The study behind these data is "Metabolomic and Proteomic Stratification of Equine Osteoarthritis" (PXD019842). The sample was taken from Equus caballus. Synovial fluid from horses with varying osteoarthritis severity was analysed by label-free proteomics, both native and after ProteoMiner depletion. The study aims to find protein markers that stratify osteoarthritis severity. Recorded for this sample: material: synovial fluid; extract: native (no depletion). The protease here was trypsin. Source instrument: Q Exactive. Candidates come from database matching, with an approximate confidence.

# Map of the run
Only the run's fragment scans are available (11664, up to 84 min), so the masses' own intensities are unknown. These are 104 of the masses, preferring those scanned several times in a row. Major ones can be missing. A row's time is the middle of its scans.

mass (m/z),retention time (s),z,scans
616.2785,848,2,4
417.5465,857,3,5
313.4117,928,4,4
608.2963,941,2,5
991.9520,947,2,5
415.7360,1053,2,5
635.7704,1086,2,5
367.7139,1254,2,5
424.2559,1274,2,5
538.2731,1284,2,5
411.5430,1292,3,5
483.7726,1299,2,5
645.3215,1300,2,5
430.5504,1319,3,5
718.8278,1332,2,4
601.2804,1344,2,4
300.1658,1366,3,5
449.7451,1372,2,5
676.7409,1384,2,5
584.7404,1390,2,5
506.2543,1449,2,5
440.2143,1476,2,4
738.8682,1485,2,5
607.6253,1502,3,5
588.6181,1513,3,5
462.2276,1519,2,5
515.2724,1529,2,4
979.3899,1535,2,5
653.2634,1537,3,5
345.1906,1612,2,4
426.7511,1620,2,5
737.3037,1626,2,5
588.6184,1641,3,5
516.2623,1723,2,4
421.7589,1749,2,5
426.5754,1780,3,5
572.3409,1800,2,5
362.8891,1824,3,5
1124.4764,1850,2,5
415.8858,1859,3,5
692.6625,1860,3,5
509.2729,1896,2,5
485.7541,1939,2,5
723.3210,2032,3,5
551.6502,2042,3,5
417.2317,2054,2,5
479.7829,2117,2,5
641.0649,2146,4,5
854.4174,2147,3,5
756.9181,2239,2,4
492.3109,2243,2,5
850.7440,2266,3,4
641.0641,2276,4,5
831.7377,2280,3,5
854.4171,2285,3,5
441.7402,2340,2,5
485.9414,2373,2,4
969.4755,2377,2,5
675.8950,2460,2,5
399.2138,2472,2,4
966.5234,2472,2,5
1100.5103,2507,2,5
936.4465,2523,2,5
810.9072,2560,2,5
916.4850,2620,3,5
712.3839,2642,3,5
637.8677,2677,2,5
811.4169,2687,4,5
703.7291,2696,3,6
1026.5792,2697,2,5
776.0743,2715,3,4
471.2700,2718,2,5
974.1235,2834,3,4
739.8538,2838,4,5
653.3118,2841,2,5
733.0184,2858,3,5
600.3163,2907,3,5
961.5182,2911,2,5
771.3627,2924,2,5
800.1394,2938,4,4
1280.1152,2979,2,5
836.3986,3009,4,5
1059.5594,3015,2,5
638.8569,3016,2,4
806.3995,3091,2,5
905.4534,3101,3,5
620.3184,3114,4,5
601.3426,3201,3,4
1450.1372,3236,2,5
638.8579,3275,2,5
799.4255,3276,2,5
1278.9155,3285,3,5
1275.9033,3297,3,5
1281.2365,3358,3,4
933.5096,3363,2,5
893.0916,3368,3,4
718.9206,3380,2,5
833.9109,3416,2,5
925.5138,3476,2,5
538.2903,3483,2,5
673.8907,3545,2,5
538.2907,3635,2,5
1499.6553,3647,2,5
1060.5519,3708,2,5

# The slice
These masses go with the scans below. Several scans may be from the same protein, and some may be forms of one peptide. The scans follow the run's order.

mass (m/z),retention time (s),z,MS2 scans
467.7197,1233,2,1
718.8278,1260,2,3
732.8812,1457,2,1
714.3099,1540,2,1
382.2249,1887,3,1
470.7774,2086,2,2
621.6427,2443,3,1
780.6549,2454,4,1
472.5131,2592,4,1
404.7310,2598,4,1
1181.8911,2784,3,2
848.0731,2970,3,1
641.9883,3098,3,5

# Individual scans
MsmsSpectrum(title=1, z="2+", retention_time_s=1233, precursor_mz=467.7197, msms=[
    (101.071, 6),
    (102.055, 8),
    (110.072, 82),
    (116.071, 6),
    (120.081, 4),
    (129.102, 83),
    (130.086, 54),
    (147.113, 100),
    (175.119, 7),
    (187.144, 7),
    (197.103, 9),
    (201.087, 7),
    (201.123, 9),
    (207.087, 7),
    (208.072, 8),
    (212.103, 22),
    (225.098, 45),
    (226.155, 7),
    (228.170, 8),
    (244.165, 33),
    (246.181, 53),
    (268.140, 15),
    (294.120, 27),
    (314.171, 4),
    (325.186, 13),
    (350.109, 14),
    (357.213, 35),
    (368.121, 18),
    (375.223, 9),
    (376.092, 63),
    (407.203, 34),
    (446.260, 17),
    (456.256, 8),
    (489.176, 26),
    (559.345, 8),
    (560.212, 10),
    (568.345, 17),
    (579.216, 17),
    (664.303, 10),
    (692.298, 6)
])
Fragment annotation:
- E immonium, 102.06
- H immonium, 110.07
- y(1)-H2O, 129.10
- y(1)-NH3, 130.09
- y(1), 147.11
- a(2), 197.10
- internal AE, 201.09
- b(2)-H2O, 207.09
- b(2), 225.10
- y(2)-H2O, 228.17
- y(2), 246.18
- internal IAE, 314.17
- y(3)-H2O, 357.21
- y(3), 375.22
- b(3), 376.09
- y(4), 446.26
- b(4), 489.18
- y(5), 559.35
- b(5), 560.21
Plausible peptides:
* SHC(triox)IAEVK, 0.90
Protein: Albumin (ALB, P35747)

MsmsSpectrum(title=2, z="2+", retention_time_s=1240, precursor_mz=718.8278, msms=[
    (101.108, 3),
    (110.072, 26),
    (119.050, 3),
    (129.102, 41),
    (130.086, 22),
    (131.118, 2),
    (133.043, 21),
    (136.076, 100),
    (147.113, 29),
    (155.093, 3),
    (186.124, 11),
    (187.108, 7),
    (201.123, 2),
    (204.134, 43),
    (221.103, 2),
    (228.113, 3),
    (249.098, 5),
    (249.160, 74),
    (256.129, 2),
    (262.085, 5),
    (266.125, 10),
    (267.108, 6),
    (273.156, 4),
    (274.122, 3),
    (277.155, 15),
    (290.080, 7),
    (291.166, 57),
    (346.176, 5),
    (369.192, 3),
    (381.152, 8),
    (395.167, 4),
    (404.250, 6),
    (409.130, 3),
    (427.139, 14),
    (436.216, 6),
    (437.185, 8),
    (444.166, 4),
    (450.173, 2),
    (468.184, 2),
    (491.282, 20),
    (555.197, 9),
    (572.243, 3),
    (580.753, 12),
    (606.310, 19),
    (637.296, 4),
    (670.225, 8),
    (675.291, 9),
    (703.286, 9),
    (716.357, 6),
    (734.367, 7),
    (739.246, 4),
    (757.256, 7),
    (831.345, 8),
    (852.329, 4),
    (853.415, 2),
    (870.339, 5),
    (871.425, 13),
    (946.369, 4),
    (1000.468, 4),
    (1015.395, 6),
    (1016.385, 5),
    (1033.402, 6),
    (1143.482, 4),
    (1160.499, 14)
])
Fragment annotation:
- K immonium, 101.11
- H immonium, 110.07
- y(1)-H2O, 129.10
- y(1)-NH3, 130.09
- C(cam) immonium, 133.04
- Y immonium, 136.08
- y(1), 147.11
- y(2)-H2O, 186.12
- y(2)-NH3, 187.11
- internal SI, 201.12
- y(2), 204.13
- internal EH-H2O, 249.10
- a(2), 249.16
- internal C(cam)E-CO, 262.09
- internal HQ, 266.13
- internal EH, 267.11
- y(3)-H2O, 273.16
- internal IC(cam), 274.12
- b(2), 277.16
- internal C(cam)E, 290.08
- y(3), 291.17
- internal HQD, 381.15
- internal EHQ, 395.17
- y(4), 404.25
- internal C(cam)EH-H2O, 409.13
- internal C(cam)EH, 427.14
- y(8)(2+), 436.22
- b(3), 437.19
- internal HQDS, 468.18
- y(5), 491.28
- internal C(cam)EHQ, 555.20
- y(10)-NH3(2+), 572.24
- y(10)(2+), 580.75
- y(6), 606.31
- y(11)(2+), 637.30
- a(5), 675.29
- b(5), 703.29
- y(7)-H2O, 716.36
- y(7), 734.37
- b(6), 831.35
- y(8)-H2O, 853.42
- y(8), 871.43
- b(7), 946.37
- y(9), 1000.47
- b(8)-H2O, 1015.40
- b(8)-NH3, 1016.39
- b(8), 1033.40
- y(10)-NH3, 1143.48
- y(10), 1160.50
Plausible peptides:
* YIC(cam)EHQDSISGK, 0.99
Protein: Albumin (ALB, P35747)

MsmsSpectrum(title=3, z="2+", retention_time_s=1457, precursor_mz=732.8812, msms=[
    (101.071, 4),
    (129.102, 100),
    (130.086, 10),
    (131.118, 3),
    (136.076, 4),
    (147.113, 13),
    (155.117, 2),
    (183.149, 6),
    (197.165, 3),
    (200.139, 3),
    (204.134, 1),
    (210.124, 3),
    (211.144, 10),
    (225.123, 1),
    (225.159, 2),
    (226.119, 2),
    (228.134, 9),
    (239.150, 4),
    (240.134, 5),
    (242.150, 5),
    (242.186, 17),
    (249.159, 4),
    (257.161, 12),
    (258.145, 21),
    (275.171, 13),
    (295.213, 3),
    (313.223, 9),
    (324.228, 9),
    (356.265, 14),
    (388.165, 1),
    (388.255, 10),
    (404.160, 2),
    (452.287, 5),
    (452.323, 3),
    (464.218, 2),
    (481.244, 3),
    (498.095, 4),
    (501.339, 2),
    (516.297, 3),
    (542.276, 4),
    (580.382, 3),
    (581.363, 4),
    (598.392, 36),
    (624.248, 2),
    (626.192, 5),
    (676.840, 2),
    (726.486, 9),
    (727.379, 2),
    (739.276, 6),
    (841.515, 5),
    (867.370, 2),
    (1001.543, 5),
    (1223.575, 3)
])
Fragment annotation:
- Q immonium, 101.07
- y(1)-H2O, 129.10
- y(1)-NH3, 130.09
- y(1), 147.11
- internal PL-CO, 183.15
- internal KA, 200.14
- internal PL, 211.14
- b(2)-NH3, 225.16
- internal LQ, 242.15
- b(2), 242.19
- y(2)-H2O, 257.16
- y(2)-NH3, 258.15
- y(2), 275.17
- b(3)-H2O, 295.21
- b(3), 313.22
- internal PLL, 324.23
- y(3), 388.26
- internal C(cam)DK, 404.16
- internal PLLQ, 452.29
- internal KPLL, 452.32
- b(4), 464.22
- internal AC(triox)C(cam)D, 498.10
- y(4), 501.34
- y(5)-NH3, 581.36
- y(5), 598.39
- b(5), 624.25
- y(6), 726.49
- b(6), 739.28
- y(7), 841.52
- b(7), 867.37
- y(8), 1001.54
- y(10), 1223.58
Plausible peptides:
* LKAC(triox)C(cam)DKPLLQK, 0.90
Protein: Albumin (ALB, P35747)

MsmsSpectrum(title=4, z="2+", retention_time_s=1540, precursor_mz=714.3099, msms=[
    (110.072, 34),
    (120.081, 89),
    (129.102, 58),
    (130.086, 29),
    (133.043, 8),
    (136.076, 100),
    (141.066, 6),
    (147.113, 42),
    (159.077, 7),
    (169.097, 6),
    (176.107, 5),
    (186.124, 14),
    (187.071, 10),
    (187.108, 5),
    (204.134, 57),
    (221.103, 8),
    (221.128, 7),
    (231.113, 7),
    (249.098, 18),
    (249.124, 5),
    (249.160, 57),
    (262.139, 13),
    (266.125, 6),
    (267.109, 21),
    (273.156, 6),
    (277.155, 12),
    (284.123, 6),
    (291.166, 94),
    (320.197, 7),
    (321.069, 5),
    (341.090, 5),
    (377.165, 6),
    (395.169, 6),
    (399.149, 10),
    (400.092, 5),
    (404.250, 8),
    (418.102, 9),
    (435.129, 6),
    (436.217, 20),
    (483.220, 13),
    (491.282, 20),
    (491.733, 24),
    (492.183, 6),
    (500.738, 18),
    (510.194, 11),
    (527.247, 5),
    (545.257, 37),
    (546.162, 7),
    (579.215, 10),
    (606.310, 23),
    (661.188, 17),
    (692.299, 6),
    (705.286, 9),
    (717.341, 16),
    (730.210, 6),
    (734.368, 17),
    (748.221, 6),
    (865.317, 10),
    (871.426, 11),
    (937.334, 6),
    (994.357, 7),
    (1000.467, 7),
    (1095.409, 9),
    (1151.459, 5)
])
Against scan 2, the neutral mass is about 9.04 Da lighter. The peaks in common include scan 2's y(3), y(4), y(5), y(6), y(7), y(8), y(8)(2+) and y(9). Moved by the same mass: that scan's b(7) to 937.33, y(10) to 1151.46.
Fragment annotation:
- H immonium, 110.07
- y(1)-H2O, 129.10
- y(1)-NH3, 130.09
- Y immonium, 136.08
- y(1), 147.11
- y(2)-H2O, 186.12
- y(2)-NH3, 187.11
- y(2), 204.13
- internal EH-H2O, 249.10
- a(2), 249.16
- internal HQ, 266.13
- internal EH, 267.11
- y(3)-H2O, 273.16
- b(2), 277.16
- y(3), 291.17
- internal EHQ, 395.17
- internal C(triox)EH-H2O, 400.09
- y(4), 404.25
- internal C(triox)EH, 418.10
- y(8)(2+), 436.22
- y(5), 491.28
- y(9)-H2O(2+), 491.73
- y(9)(2+), 500.74
- internal EHQD, 510.19
- internal C(triox)EHQ, 546.16
- y(6), 606.31
- y(7)-NH3, 717.34
- y(7), 734.37
- y(8), 871.43
- b(7), 937.33
- y(9), 1000.47
- y(10), 1151.46
Plausible peptides:
* YIC(triox)EHQDSISGK, 0.90
Protein: Albumin (ALB, P35747)

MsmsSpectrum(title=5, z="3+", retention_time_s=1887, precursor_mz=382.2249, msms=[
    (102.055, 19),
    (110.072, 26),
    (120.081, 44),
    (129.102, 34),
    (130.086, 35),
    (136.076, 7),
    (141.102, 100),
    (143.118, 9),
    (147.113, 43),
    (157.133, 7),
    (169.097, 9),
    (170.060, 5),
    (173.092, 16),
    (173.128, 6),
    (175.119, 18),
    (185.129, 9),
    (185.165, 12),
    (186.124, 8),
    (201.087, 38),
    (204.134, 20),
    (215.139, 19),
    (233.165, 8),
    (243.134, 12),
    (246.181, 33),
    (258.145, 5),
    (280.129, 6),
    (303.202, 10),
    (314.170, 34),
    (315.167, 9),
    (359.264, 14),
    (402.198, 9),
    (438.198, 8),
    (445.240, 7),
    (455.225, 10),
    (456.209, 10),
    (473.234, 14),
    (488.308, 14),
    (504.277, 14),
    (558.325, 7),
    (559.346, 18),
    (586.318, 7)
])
Fragment annotation:
- E immonium, 102.06
- y(1)-H2O, 129.10
- y(1)-NH3, 130.09
- y(1), 147.11
- y(2), 246.18
- internal LAE, 314.17
- b(2), 315.17
- y(3), 359.26
- b(3), 402.20
- a(4), 445.24
- b(4)-H2O, 455.23
- b(4)-NH3, 456.21
- b(4), 473.23
- y(4), 488.31
- a(5), 558.33
- y(5), 559.35
- b(5), 586.32
Plausible peptides:
* K(cm)QSALAELVK, 0.60
* (cm)-KQSALAELVK, 0.15
Localization is not certain.
Protein: Albumin (ALB, P35747), if the peptide is right

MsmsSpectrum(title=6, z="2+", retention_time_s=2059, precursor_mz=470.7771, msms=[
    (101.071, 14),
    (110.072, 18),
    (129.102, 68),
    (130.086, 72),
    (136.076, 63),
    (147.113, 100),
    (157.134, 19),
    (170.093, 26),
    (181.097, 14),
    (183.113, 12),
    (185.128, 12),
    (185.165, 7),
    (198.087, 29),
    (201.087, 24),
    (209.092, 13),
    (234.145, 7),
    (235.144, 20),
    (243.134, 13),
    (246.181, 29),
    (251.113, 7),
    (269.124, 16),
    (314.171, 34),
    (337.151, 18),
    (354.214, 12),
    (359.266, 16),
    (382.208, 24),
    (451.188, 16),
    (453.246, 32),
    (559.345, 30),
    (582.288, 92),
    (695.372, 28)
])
Fragment annotation:
- a(1), 101.07
- y(1)-H2O, 129.10
- y(1)-NH3, 130.09
- y(1), 147.11
- internal AL-CO, 157.13
- a(2), 170.09
- internal AL, 185.13
- b(2), 198.09
- internal AE, 201.09
- internal EL, 243.13
- y(2), 246.18
- b(3)-H2O, 251.11
- b(3), 269.12
- internal LAE, 314.17
- a(4), 354.21
- y(3), 359.27
- b(4), 382.21
- b(5), 453.25
- y(5), 559.35
- b(6), 582.29
- b(7), 695.37
Plausible peptides:
* QS(-h2o)ALAELVK, 0.85
Protein: Albumin (ALB, P35747)

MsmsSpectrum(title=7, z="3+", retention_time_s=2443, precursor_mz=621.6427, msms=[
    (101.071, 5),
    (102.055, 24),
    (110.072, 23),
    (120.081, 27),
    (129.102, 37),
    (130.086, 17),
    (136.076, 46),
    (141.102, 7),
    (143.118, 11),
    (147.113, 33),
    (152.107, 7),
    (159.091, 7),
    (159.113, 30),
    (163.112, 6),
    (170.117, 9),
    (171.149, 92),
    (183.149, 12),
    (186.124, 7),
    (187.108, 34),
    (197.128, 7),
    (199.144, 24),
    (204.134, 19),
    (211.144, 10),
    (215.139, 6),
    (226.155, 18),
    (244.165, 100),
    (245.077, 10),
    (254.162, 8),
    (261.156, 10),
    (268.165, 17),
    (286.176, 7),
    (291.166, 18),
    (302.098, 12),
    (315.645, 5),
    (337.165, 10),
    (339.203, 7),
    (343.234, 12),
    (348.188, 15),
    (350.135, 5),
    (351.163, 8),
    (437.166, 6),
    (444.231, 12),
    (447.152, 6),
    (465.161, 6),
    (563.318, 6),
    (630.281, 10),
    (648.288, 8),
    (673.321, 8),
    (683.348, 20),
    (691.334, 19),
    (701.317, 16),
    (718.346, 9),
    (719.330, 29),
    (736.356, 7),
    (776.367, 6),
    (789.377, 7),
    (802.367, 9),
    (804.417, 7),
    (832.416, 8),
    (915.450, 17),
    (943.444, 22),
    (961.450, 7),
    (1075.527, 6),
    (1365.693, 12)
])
Fragment annotation: -
Plausible peptides: unassigned

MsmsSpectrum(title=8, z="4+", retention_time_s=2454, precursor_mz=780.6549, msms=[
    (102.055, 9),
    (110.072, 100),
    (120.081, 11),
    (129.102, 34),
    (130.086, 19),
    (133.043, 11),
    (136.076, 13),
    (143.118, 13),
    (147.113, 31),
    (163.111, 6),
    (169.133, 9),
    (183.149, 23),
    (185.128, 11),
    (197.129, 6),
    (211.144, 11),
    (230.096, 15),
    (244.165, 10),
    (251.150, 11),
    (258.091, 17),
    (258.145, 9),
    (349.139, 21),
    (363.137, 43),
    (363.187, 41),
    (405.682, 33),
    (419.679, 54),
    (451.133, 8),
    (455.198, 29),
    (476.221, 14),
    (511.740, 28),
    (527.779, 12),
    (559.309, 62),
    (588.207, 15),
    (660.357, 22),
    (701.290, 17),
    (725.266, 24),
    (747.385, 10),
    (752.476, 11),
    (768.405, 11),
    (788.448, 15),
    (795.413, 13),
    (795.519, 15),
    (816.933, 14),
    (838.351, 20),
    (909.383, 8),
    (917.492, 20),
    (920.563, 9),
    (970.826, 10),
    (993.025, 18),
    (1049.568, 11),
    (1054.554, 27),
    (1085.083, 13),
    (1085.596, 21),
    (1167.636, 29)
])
Fragment annotation:
- E immonium, 102.06
- H immonium, 110.07
- y(1)-H2O, 129.10
- y(1)-NH3, 130.09
- C(cam) immonium, 133.04
- y(1), 147.11
- internal PV-CO, 169.13
- a(2), 183.15
- internal LA, 185.13
- internal PV, 197.13
- b(2), 211.14
- internal PC(cam)-CO, 230.10
- internal HL, 251.15
- internal PC(cam), 258.09
- y(2)-H2O, 258.15
- y(3), 363.19
- b(7)(2+), 419.68
- b(8)(2+), 476.22
- b(9)(2+), 511.74
- y(9)(2+), 527.78
- y(5), 559.31
- internal PC(cam)SEN, 588.21
- y(6), 660.36
- b(6), 701.29
- internal PC(cam)SENH, 725.27
- y(7), 788.45
- b(14)(2+), 795.41
- b(7), 838.35
- y(8), 917.49
- y(17)(2+), 993.03
- y(18)(2+), 1049.57
- y(9), 1054.55
- y(19)(2+), 1085.08
- y(10), 1167.64
Plausible peptides:
* LPC(cam)SENHLALALNRLC(triox)VLHEKTPVSEK, 0.85
Protein: Albumin (ALB, P35747)

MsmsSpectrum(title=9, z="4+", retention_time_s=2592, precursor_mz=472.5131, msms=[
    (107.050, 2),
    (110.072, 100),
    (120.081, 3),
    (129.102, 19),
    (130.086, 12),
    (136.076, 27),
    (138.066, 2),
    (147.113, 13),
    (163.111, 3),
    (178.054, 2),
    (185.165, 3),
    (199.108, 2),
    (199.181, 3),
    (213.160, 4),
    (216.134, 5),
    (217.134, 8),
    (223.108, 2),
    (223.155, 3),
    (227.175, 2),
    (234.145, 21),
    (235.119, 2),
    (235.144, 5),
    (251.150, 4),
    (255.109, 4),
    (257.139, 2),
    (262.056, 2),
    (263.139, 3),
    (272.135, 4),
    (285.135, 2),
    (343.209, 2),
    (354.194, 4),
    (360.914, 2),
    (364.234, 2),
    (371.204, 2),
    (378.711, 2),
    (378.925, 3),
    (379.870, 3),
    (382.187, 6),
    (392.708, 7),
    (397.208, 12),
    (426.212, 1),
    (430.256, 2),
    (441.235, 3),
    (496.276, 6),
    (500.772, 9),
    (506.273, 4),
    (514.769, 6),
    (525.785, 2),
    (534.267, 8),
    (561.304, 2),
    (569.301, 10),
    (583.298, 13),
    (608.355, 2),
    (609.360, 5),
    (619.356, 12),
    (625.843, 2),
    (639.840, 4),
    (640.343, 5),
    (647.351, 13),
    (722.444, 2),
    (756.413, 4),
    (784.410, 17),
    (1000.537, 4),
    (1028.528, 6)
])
Fragment annotation:
- H immonium, 110.07
- F immonium, 120.08
- y(1)-H2O, 129.10
- y(1)-NH3, 130.09
- Y immonium, 136.08
- y(1), 147.11
- internal LV-CO, 185.17
- y(3)(2+), 199.11
- internal LL-CO, 199.18
- internal LV, 213.16
- y(2)-H2O, 216.13
- internal IH-CO, 223.16
- internal LL, 227.18
- y(2), 234.15
- internal HP, 235.12
- internal VY-CO, 235.14
- internal IH, 251.15
- b(2)-NH3, 255.11
- internal FH-CO, 257.14
- internal VY, 263.14
- b(2), 272.14
- internal FH, 285.14
- a(3), 343.21
- internal HLL, 364.23
- b(3), 371.20
- internal HPF, 382.19
- b(6)(2+), 392.71
- y(3), 397.21
- y(7)(2+), 430.26
- b(7)(2+), 441.24
- y(4), 496.28
- a(4), 506.27
- b(8)(2+), 514.77
- b(4), 534.27
- b(9)(2+), 583.30
- internal PFHLL, 608.36
- y(5), 609.36
- a(5), 619.36
- b(10)(2+), 639.84
- b(10)(2+) M+1, 640.34
- b(5), 647.35
- y(6), 722.44
- a(6), 756.41
- b(6), 784.41
- a(8), 1000.54
- b(8), 1028.53
Plausible peptides:
* DRVYIHPFHLLVYSK, 0.99
Protein: Angiotensinogen (AGT, F6W4R2)

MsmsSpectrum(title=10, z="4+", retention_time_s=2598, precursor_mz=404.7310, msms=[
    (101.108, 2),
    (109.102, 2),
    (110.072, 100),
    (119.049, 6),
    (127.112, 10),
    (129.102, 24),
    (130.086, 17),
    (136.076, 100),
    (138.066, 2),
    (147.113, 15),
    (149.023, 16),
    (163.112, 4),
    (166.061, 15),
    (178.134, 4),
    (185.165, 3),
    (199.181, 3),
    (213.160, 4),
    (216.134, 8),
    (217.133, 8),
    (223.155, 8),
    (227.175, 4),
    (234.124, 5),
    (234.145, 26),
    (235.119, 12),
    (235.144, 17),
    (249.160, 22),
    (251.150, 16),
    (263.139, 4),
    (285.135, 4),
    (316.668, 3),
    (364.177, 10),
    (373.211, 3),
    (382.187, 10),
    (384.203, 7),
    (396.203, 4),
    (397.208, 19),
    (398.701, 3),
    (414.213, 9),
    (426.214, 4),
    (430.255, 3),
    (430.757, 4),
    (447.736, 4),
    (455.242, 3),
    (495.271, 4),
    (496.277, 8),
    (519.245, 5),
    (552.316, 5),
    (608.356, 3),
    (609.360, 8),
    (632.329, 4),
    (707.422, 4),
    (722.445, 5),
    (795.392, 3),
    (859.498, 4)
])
Relative to scan 9, this peptide measures about 271.13 Da lighter. The peaks in common include that scan's y(1), y(2), y(3), y(4), y(5), y(6) and y(7)(2+). Shifted by that mass, divided by the ion's charge: scan 9's b(4) to 263.14 (b(2) here), b(9)(2+) to 447.74 (b(7)(2+) here).
Fragment annotation:
- K immonium, 101.11
- H immonium, 110.07
- y(1)-H2O, 129.10
- y(1)-NH3, 130.09
- Y immonium, 136.08
- y(1), 147.11
- internal LV-CO, 185.17
- internal LL-CO, 199.18
- internal LV, 213.16
- y(2)-H2O, 216.13
- internal IH-CO, 223.16
- internal LL, 227.18
- y(2), 234.15
- internal HP, 235.12
- a(2), 235.14
- internal IH, 251.15
- b(2), 263.14
- internal FH, 285.14
- internal HPF, 382.19
- y(3), 397.21
- internal YIH, 414.21
- y(7)(2+), 430.26
- b(7)(2+), 447.74
- b(4)-H2O, 495.27
- y(4), 496.28
- internal HPFH, 519.25
- y(9)(2+), 552.32
- internal PFHLL, 608.36
- y(5), 609.36
- internal PFHLLV, 707.42
- y(6), 722.45
- y(7), 859.50
Plausible peptides:
* VYIHPFHLLVYSK, 0.99
Protein: Angiotensinogen (AGT, F6W4R2)

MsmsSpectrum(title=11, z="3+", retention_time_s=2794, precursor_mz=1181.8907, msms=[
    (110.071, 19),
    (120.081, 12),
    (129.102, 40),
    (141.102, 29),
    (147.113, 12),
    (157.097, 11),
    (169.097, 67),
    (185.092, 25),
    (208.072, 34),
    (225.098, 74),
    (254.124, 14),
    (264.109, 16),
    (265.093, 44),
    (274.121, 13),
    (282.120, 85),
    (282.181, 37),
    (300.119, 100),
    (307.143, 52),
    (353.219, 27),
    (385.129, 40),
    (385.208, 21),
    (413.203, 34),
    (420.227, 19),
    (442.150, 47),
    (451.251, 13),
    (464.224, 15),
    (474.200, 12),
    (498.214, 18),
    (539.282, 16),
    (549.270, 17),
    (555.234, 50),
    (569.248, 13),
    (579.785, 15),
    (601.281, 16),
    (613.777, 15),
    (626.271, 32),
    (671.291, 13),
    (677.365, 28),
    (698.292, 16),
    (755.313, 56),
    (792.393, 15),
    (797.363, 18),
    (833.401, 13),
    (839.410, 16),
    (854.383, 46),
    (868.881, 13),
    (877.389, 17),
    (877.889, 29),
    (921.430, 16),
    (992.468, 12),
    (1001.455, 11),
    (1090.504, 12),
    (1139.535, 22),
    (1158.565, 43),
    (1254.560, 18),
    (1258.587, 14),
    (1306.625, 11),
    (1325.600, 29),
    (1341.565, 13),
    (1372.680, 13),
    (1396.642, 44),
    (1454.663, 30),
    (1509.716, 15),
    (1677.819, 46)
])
Fragment annotation:
- H immonium, 110.07
- F immonium, 120.08
- y(1)-H2O, 129.10
- internal PA-CO, 141.10
- y(1), 147.11
- internal PS-CO, 157.10
- internal PA, 169.10
- internal PS, 185.09
- a(2), 254.12
- b(2)-H2O, 264.11
- internal C(cam)I, 274.12
- b(2), 282.12
- internal LPA, 282.18
- internal PSD, 300.12
- y(2), 307.14
- internal PALA, 353.22
- internal DLPS, 413.20
- y(3), 420.23
- b(3), 442.15
- internal C(cam)IAE, 474.20
- internal PALAAD, 539.28
- y(4), 549.27
- b(4), 555.23
- b(10)(2+), 613.78
- b(5), 626.27
- b(11)(2+), 671.29
- y(5), 677.37
- b(6), 755.31
- y(6), 792.39
- y(15)(2+), 839.41
- b(7), 854.38
- b(15)-NH3(2+), 868.88
- b(15)(2+), 877.39
- b(15)(2+) M+1, 877.89
- y(7), 921.43
- y(8), 992.47
- y(9), 1139.54
- y(10), 1254.56
- y(11), 1325.60
- b(11), 1341.57
- y(12), 1396.64
- b(12), 1454.66
- y(13), 1509.72
- y(15), 1677.82
Plausible peptides:
* (cam)-SHC(cam)IAEVKEDDLPSDLPALAADFAEDKEIC(cam)K, 0.65
* SH(cam)C(cam)IAEVKEDDLPSDLPALAADFAEDKEIC(cam)K, 0.05
Localization is not certain.
Protein: Albumin (ALB, P35747), if the peptide is right

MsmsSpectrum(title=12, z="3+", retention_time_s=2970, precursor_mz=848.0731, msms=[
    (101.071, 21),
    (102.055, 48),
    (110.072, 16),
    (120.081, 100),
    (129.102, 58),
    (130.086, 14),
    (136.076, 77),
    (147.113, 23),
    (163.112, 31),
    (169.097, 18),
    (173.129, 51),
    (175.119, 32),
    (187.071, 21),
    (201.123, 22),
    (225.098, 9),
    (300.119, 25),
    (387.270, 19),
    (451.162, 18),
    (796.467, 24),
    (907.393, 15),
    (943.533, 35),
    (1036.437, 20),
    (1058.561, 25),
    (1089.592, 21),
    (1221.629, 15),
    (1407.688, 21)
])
Fragment annotation:
- Q immonium, 101.07
- E immonium, 102.06
- F immonium, 120.08
- Y immonium, 136.08
- y(1), 175.12
- internal GE, 187.07
- y(3), 387.27
- y(7), 796.47
- b(7), 907.39
- y(8), 943.53
- b(8), 1036.44
- y(9), 1058.56
- y(10), 1221.63
- y(12), 1407.69
Plausible peptides:
* KNC(cam)DLFEEVGEYDFQN(-nh3)ALIVR, 0.25
* KNC(cam)DLFEEVGEYDFQ(-nh3)NALIVR, 0.15
Localization is not certain.
Protein: Albumin (ALB, P35747), if the peptide is right

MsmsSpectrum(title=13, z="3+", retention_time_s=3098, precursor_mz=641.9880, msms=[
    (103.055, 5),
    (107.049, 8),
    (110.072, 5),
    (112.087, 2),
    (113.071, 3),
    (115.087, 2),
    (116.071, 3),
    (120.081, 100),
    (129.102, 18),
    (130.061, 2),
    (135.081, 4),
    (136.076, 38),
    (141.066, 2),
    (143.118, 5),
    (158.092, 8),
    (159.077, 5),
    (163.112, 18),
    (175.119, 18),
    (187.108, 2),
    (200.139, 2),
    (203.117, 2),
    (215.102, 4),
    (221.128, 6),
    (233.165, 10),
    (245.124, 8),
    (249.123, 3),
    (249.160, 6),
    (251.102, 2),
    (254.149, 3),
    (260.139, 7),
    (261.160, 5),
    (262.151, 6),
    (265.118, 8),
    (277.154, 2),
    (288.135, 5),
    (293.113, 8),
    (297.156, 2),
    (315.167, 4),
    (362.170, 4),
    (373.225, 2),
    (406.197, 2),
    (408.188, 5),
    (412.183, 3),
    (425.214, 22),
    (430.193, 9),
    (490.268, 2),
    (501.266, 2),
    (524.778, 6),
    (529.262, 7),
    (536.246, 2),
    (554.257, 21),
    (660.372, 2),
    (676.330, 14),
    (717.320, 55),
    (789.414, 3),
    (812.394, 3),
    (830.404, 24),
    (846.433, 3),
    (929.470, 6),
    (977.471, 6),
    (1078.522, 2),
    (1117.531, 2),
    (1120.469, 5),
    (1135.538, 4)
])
Fragment annotation:
- R-NH3 immonium, 112.09
- F immonium, 120.08
- Y immonium, 136.08
- y(1)-NH3, 158.09
- a(2), 159.08
- y(1), 175.12
- internal DV-CO, 187.11
- internal AK, 200.14
- internal DV, 215.10
- internal TF-CO, 221.13
- internal FL-CO, 233.17
- y(2)-NH3, 245.12
- internal TF, 249.12
- internal LY-CO, 249.16
- internal YS, 251.10
- internal FL, 261.16
- y(2), 262.15
- internal YE-CO, 265.12
- internal LY, 277.15
- internal YE, 293.11
- b(3)-H2O, 297.16
- b(3), 315.17
- internal DVF, 362.17
- internal LYE, 406.20
- y(3)-NH3, 408.19
- b(4)-H2O, 412.18
- y(3), 425.21
- b(4), 430.19
- internal KDVF, 490.27
- a(5), 501.27
- b(5), 529.26
- y(4)-H2O, 536.25
- y(4), 554.26
- b(6), 676.33
- y(5), 717.32
- b(7), 789.41
- y(6)-H2O, 812.39
- y(6), 830.40
- b(8), 846.43
- b(9)-H2O, 929.47
- y(7), 977.47
- y(8), 1078.52
- y(9)-H2O, 1117.53
- y(9), 1135.54
Plausible peptides:
* DAKDVFLGTFLYEYSR, 0.99
Protein: Albumin (ALB, P35747)

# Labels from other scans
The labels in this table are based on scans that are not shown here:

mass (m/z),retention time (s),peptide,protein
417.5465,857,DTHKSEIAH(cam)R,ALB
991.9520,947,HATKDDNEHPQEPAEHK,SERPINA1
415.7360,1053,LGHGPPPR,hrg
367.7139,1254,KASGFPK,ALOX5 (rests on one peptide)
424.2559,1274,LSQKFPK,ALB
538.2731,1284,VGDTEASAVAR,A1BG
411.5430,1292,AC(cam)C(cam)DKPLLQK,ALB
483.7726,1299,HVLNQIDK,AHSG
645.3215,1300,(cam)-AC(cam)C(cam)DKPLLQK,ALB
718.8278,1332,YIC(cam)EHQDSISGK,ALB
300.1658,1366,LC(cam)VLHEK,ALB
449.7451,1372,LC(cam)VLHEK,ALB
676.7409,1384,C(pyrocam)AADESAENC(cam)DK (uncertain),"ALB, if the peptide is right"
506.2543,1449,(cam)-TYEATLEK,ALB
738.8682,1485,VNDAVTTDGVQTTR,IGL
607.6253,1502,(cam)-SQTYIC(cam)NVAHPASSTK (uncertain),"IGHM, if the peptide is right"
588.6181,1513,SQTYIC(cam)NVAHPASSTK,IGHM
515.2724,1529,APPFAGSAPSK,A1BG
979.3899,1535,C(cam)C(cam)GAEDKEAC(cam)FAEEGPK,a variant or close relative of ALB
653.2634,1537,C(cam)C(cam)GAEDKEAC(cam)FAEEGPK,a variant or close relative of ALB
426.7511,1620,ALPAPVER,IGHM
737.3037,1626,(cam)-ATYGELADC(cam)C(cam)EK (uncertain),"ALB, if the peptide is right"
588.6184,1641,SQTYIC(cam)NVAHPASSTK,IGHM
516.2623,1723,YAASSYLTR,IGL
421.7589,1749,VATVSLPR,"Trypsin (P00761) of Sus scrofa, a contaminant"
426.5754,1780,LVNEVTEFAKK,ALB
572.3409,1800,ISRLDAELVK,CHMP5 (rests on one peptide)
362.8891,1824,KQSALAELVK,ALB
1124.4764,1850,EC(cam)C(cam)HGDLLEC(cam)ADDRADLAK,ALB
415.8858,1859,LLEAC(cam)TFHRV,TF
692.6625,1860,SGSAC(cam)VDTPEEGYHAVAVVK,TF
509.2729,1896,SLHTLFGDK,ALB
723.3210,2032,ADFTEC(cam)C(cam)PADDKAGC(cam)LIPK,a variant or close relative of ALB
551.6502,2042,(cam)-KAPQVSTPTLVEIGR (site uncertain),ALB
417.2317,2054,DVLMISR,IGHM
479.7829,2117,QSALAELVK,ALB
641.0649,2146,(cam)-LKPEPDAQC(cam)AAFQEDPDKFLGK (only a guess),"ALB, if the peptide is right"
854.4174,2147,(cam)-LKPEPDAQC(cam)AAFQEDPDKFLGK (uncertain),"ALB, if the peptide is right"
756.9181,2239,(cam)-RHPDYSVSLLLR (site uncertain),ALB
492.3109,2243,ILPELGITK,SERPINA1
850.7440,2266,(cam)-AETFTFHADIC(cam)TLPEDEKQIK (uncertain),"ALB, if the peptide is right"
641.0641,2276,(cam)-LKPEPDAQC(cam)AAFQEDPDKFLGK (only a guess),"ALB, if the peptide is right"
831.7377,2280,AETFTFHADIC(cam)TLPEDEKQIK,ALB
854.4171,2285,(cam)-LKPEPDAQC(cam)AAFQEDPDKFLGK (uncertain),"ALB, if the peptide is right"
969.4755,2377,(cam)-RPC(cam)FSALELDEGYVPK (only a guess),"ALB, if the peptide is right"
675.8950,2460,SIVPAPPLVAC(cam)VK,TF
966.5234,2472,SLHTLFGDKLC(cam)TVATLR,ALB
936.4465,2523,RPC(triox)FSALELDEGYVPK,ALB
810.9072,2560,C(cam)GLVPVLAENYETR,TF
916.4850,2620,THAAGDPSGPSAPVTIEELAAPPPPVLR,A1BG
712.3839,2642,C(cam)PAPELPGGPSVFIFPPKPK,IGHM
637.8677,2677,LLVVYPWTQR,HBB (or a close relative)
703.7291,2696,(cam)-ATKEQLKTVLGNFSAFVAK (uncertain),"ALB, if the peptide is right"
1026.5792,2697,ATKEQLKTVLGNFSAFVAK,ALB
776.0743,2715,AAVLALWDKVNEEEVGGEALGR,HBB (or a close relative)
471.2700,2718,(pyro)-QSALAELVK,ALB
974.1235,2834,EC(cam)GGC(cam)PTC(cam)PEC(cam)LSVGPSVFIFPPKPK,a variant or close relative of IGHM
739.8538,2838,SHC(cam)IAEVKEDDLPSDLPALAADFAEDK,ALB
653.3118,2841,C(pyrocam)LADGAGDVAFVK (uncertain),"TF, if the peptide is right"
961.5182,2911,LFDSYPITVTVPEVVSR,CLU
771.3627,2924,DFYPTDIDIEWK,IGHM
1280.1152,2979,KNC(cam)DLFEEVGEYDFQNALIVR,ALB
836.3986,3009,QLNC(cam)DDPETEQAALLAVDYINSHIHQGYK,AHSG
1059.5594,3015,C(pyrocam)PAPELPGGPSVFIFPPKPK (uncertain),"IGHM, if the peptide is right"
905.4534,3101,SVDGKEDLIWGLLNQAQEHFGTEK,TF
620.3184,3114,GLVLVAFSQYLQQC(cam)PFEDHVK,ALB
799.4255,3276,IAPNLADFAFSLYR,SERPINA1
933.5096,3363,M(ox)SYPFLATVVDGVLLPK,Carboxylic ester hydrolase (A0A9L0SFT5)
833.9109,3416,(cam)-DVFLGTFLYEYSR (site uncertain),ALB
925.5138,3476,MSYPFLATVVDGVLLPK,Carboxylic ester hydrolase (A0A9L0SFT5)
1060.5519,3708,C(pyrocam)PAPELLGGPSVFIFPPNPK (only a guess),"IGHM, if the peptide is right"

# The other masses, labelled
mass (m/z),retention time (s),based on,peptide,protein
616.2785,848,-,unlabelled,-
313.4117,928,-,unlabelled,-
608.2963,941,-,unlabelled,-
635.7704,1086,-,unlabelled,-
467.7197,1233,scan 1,SHC(triox)IAEVK,ALB
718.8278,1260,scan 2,YIC(cam)EHQDSISGK,ALB
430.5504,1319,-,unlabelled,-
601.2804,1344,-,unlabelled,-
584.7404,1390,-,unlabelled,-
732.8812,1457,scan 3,LKAC(triox)C(cam)DKPLLQK,ALB
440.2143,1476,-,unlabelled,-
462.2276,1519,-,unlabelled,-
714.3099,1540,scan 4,YIC(triox)EHQDSISGK,ALB
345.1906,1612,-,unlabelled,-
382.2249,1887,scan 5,K(cm)QSALAELVK (uncertain),"ALB, if the peptide is right"
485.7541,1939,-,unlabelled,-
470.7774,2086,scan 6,QS(-h2o)ALAELVK,ALB
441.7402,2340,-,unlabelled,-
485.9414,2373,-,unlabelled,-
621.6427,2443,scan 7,unlabelled,-
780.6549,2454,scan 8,LPC(cam)SENHLALALNRLC(triox)VLHEKTPVSEK,ALB
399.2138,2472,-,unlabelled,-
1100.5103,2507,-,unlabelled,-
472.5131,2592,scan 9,DRVYIHPFHLLVYSK,AGT
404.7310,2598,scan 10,VYIHPFHLLVYSK,AGT
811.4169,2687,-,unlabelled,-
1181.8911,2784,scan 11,(cam)-SHC(cam)IAEVKEDDLPSDLPALAADFAEDKEIC(cam)K (uncertain),"ALB, if the peptide is right"
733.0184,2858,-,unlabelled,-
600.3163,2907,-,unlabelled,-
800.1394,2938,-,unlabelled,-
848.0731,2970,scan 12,KNC(cam)DLFEEVGEYDFQN(-nh3)ALIVR (only a guess),"ALB, if the peptide is right"
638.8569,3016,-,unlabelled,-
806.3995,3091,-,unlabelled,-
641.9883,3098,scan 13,DAKDVFLGTFLYEYSR,ALB
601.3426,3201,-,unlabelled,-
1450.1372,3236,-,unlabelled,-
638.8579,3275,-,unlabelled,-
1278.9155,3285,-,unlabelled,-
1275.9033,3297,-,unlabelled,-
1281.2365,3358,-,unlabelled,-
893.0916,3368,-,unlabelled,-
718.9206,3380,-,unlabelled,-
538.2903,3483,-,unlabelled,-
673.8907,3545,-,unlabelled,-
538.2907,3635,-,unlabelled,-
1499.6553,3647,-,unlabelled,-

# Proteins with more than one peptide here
- Scans 1, 2, 3, 4, 6, 8 and 13: 6 peptides of Albumin (ALB, P35747). These scans cover residues 286-317, 344-359, 469-495 and 549-557 of its 607 residues. Scans 5, 11 and 12 may belong here too.
- Scans 9 and 10: 2 peptides of Angiotensinogen (AGT, F6W4R2). These scans cover residues 50-64 of its 499 residues.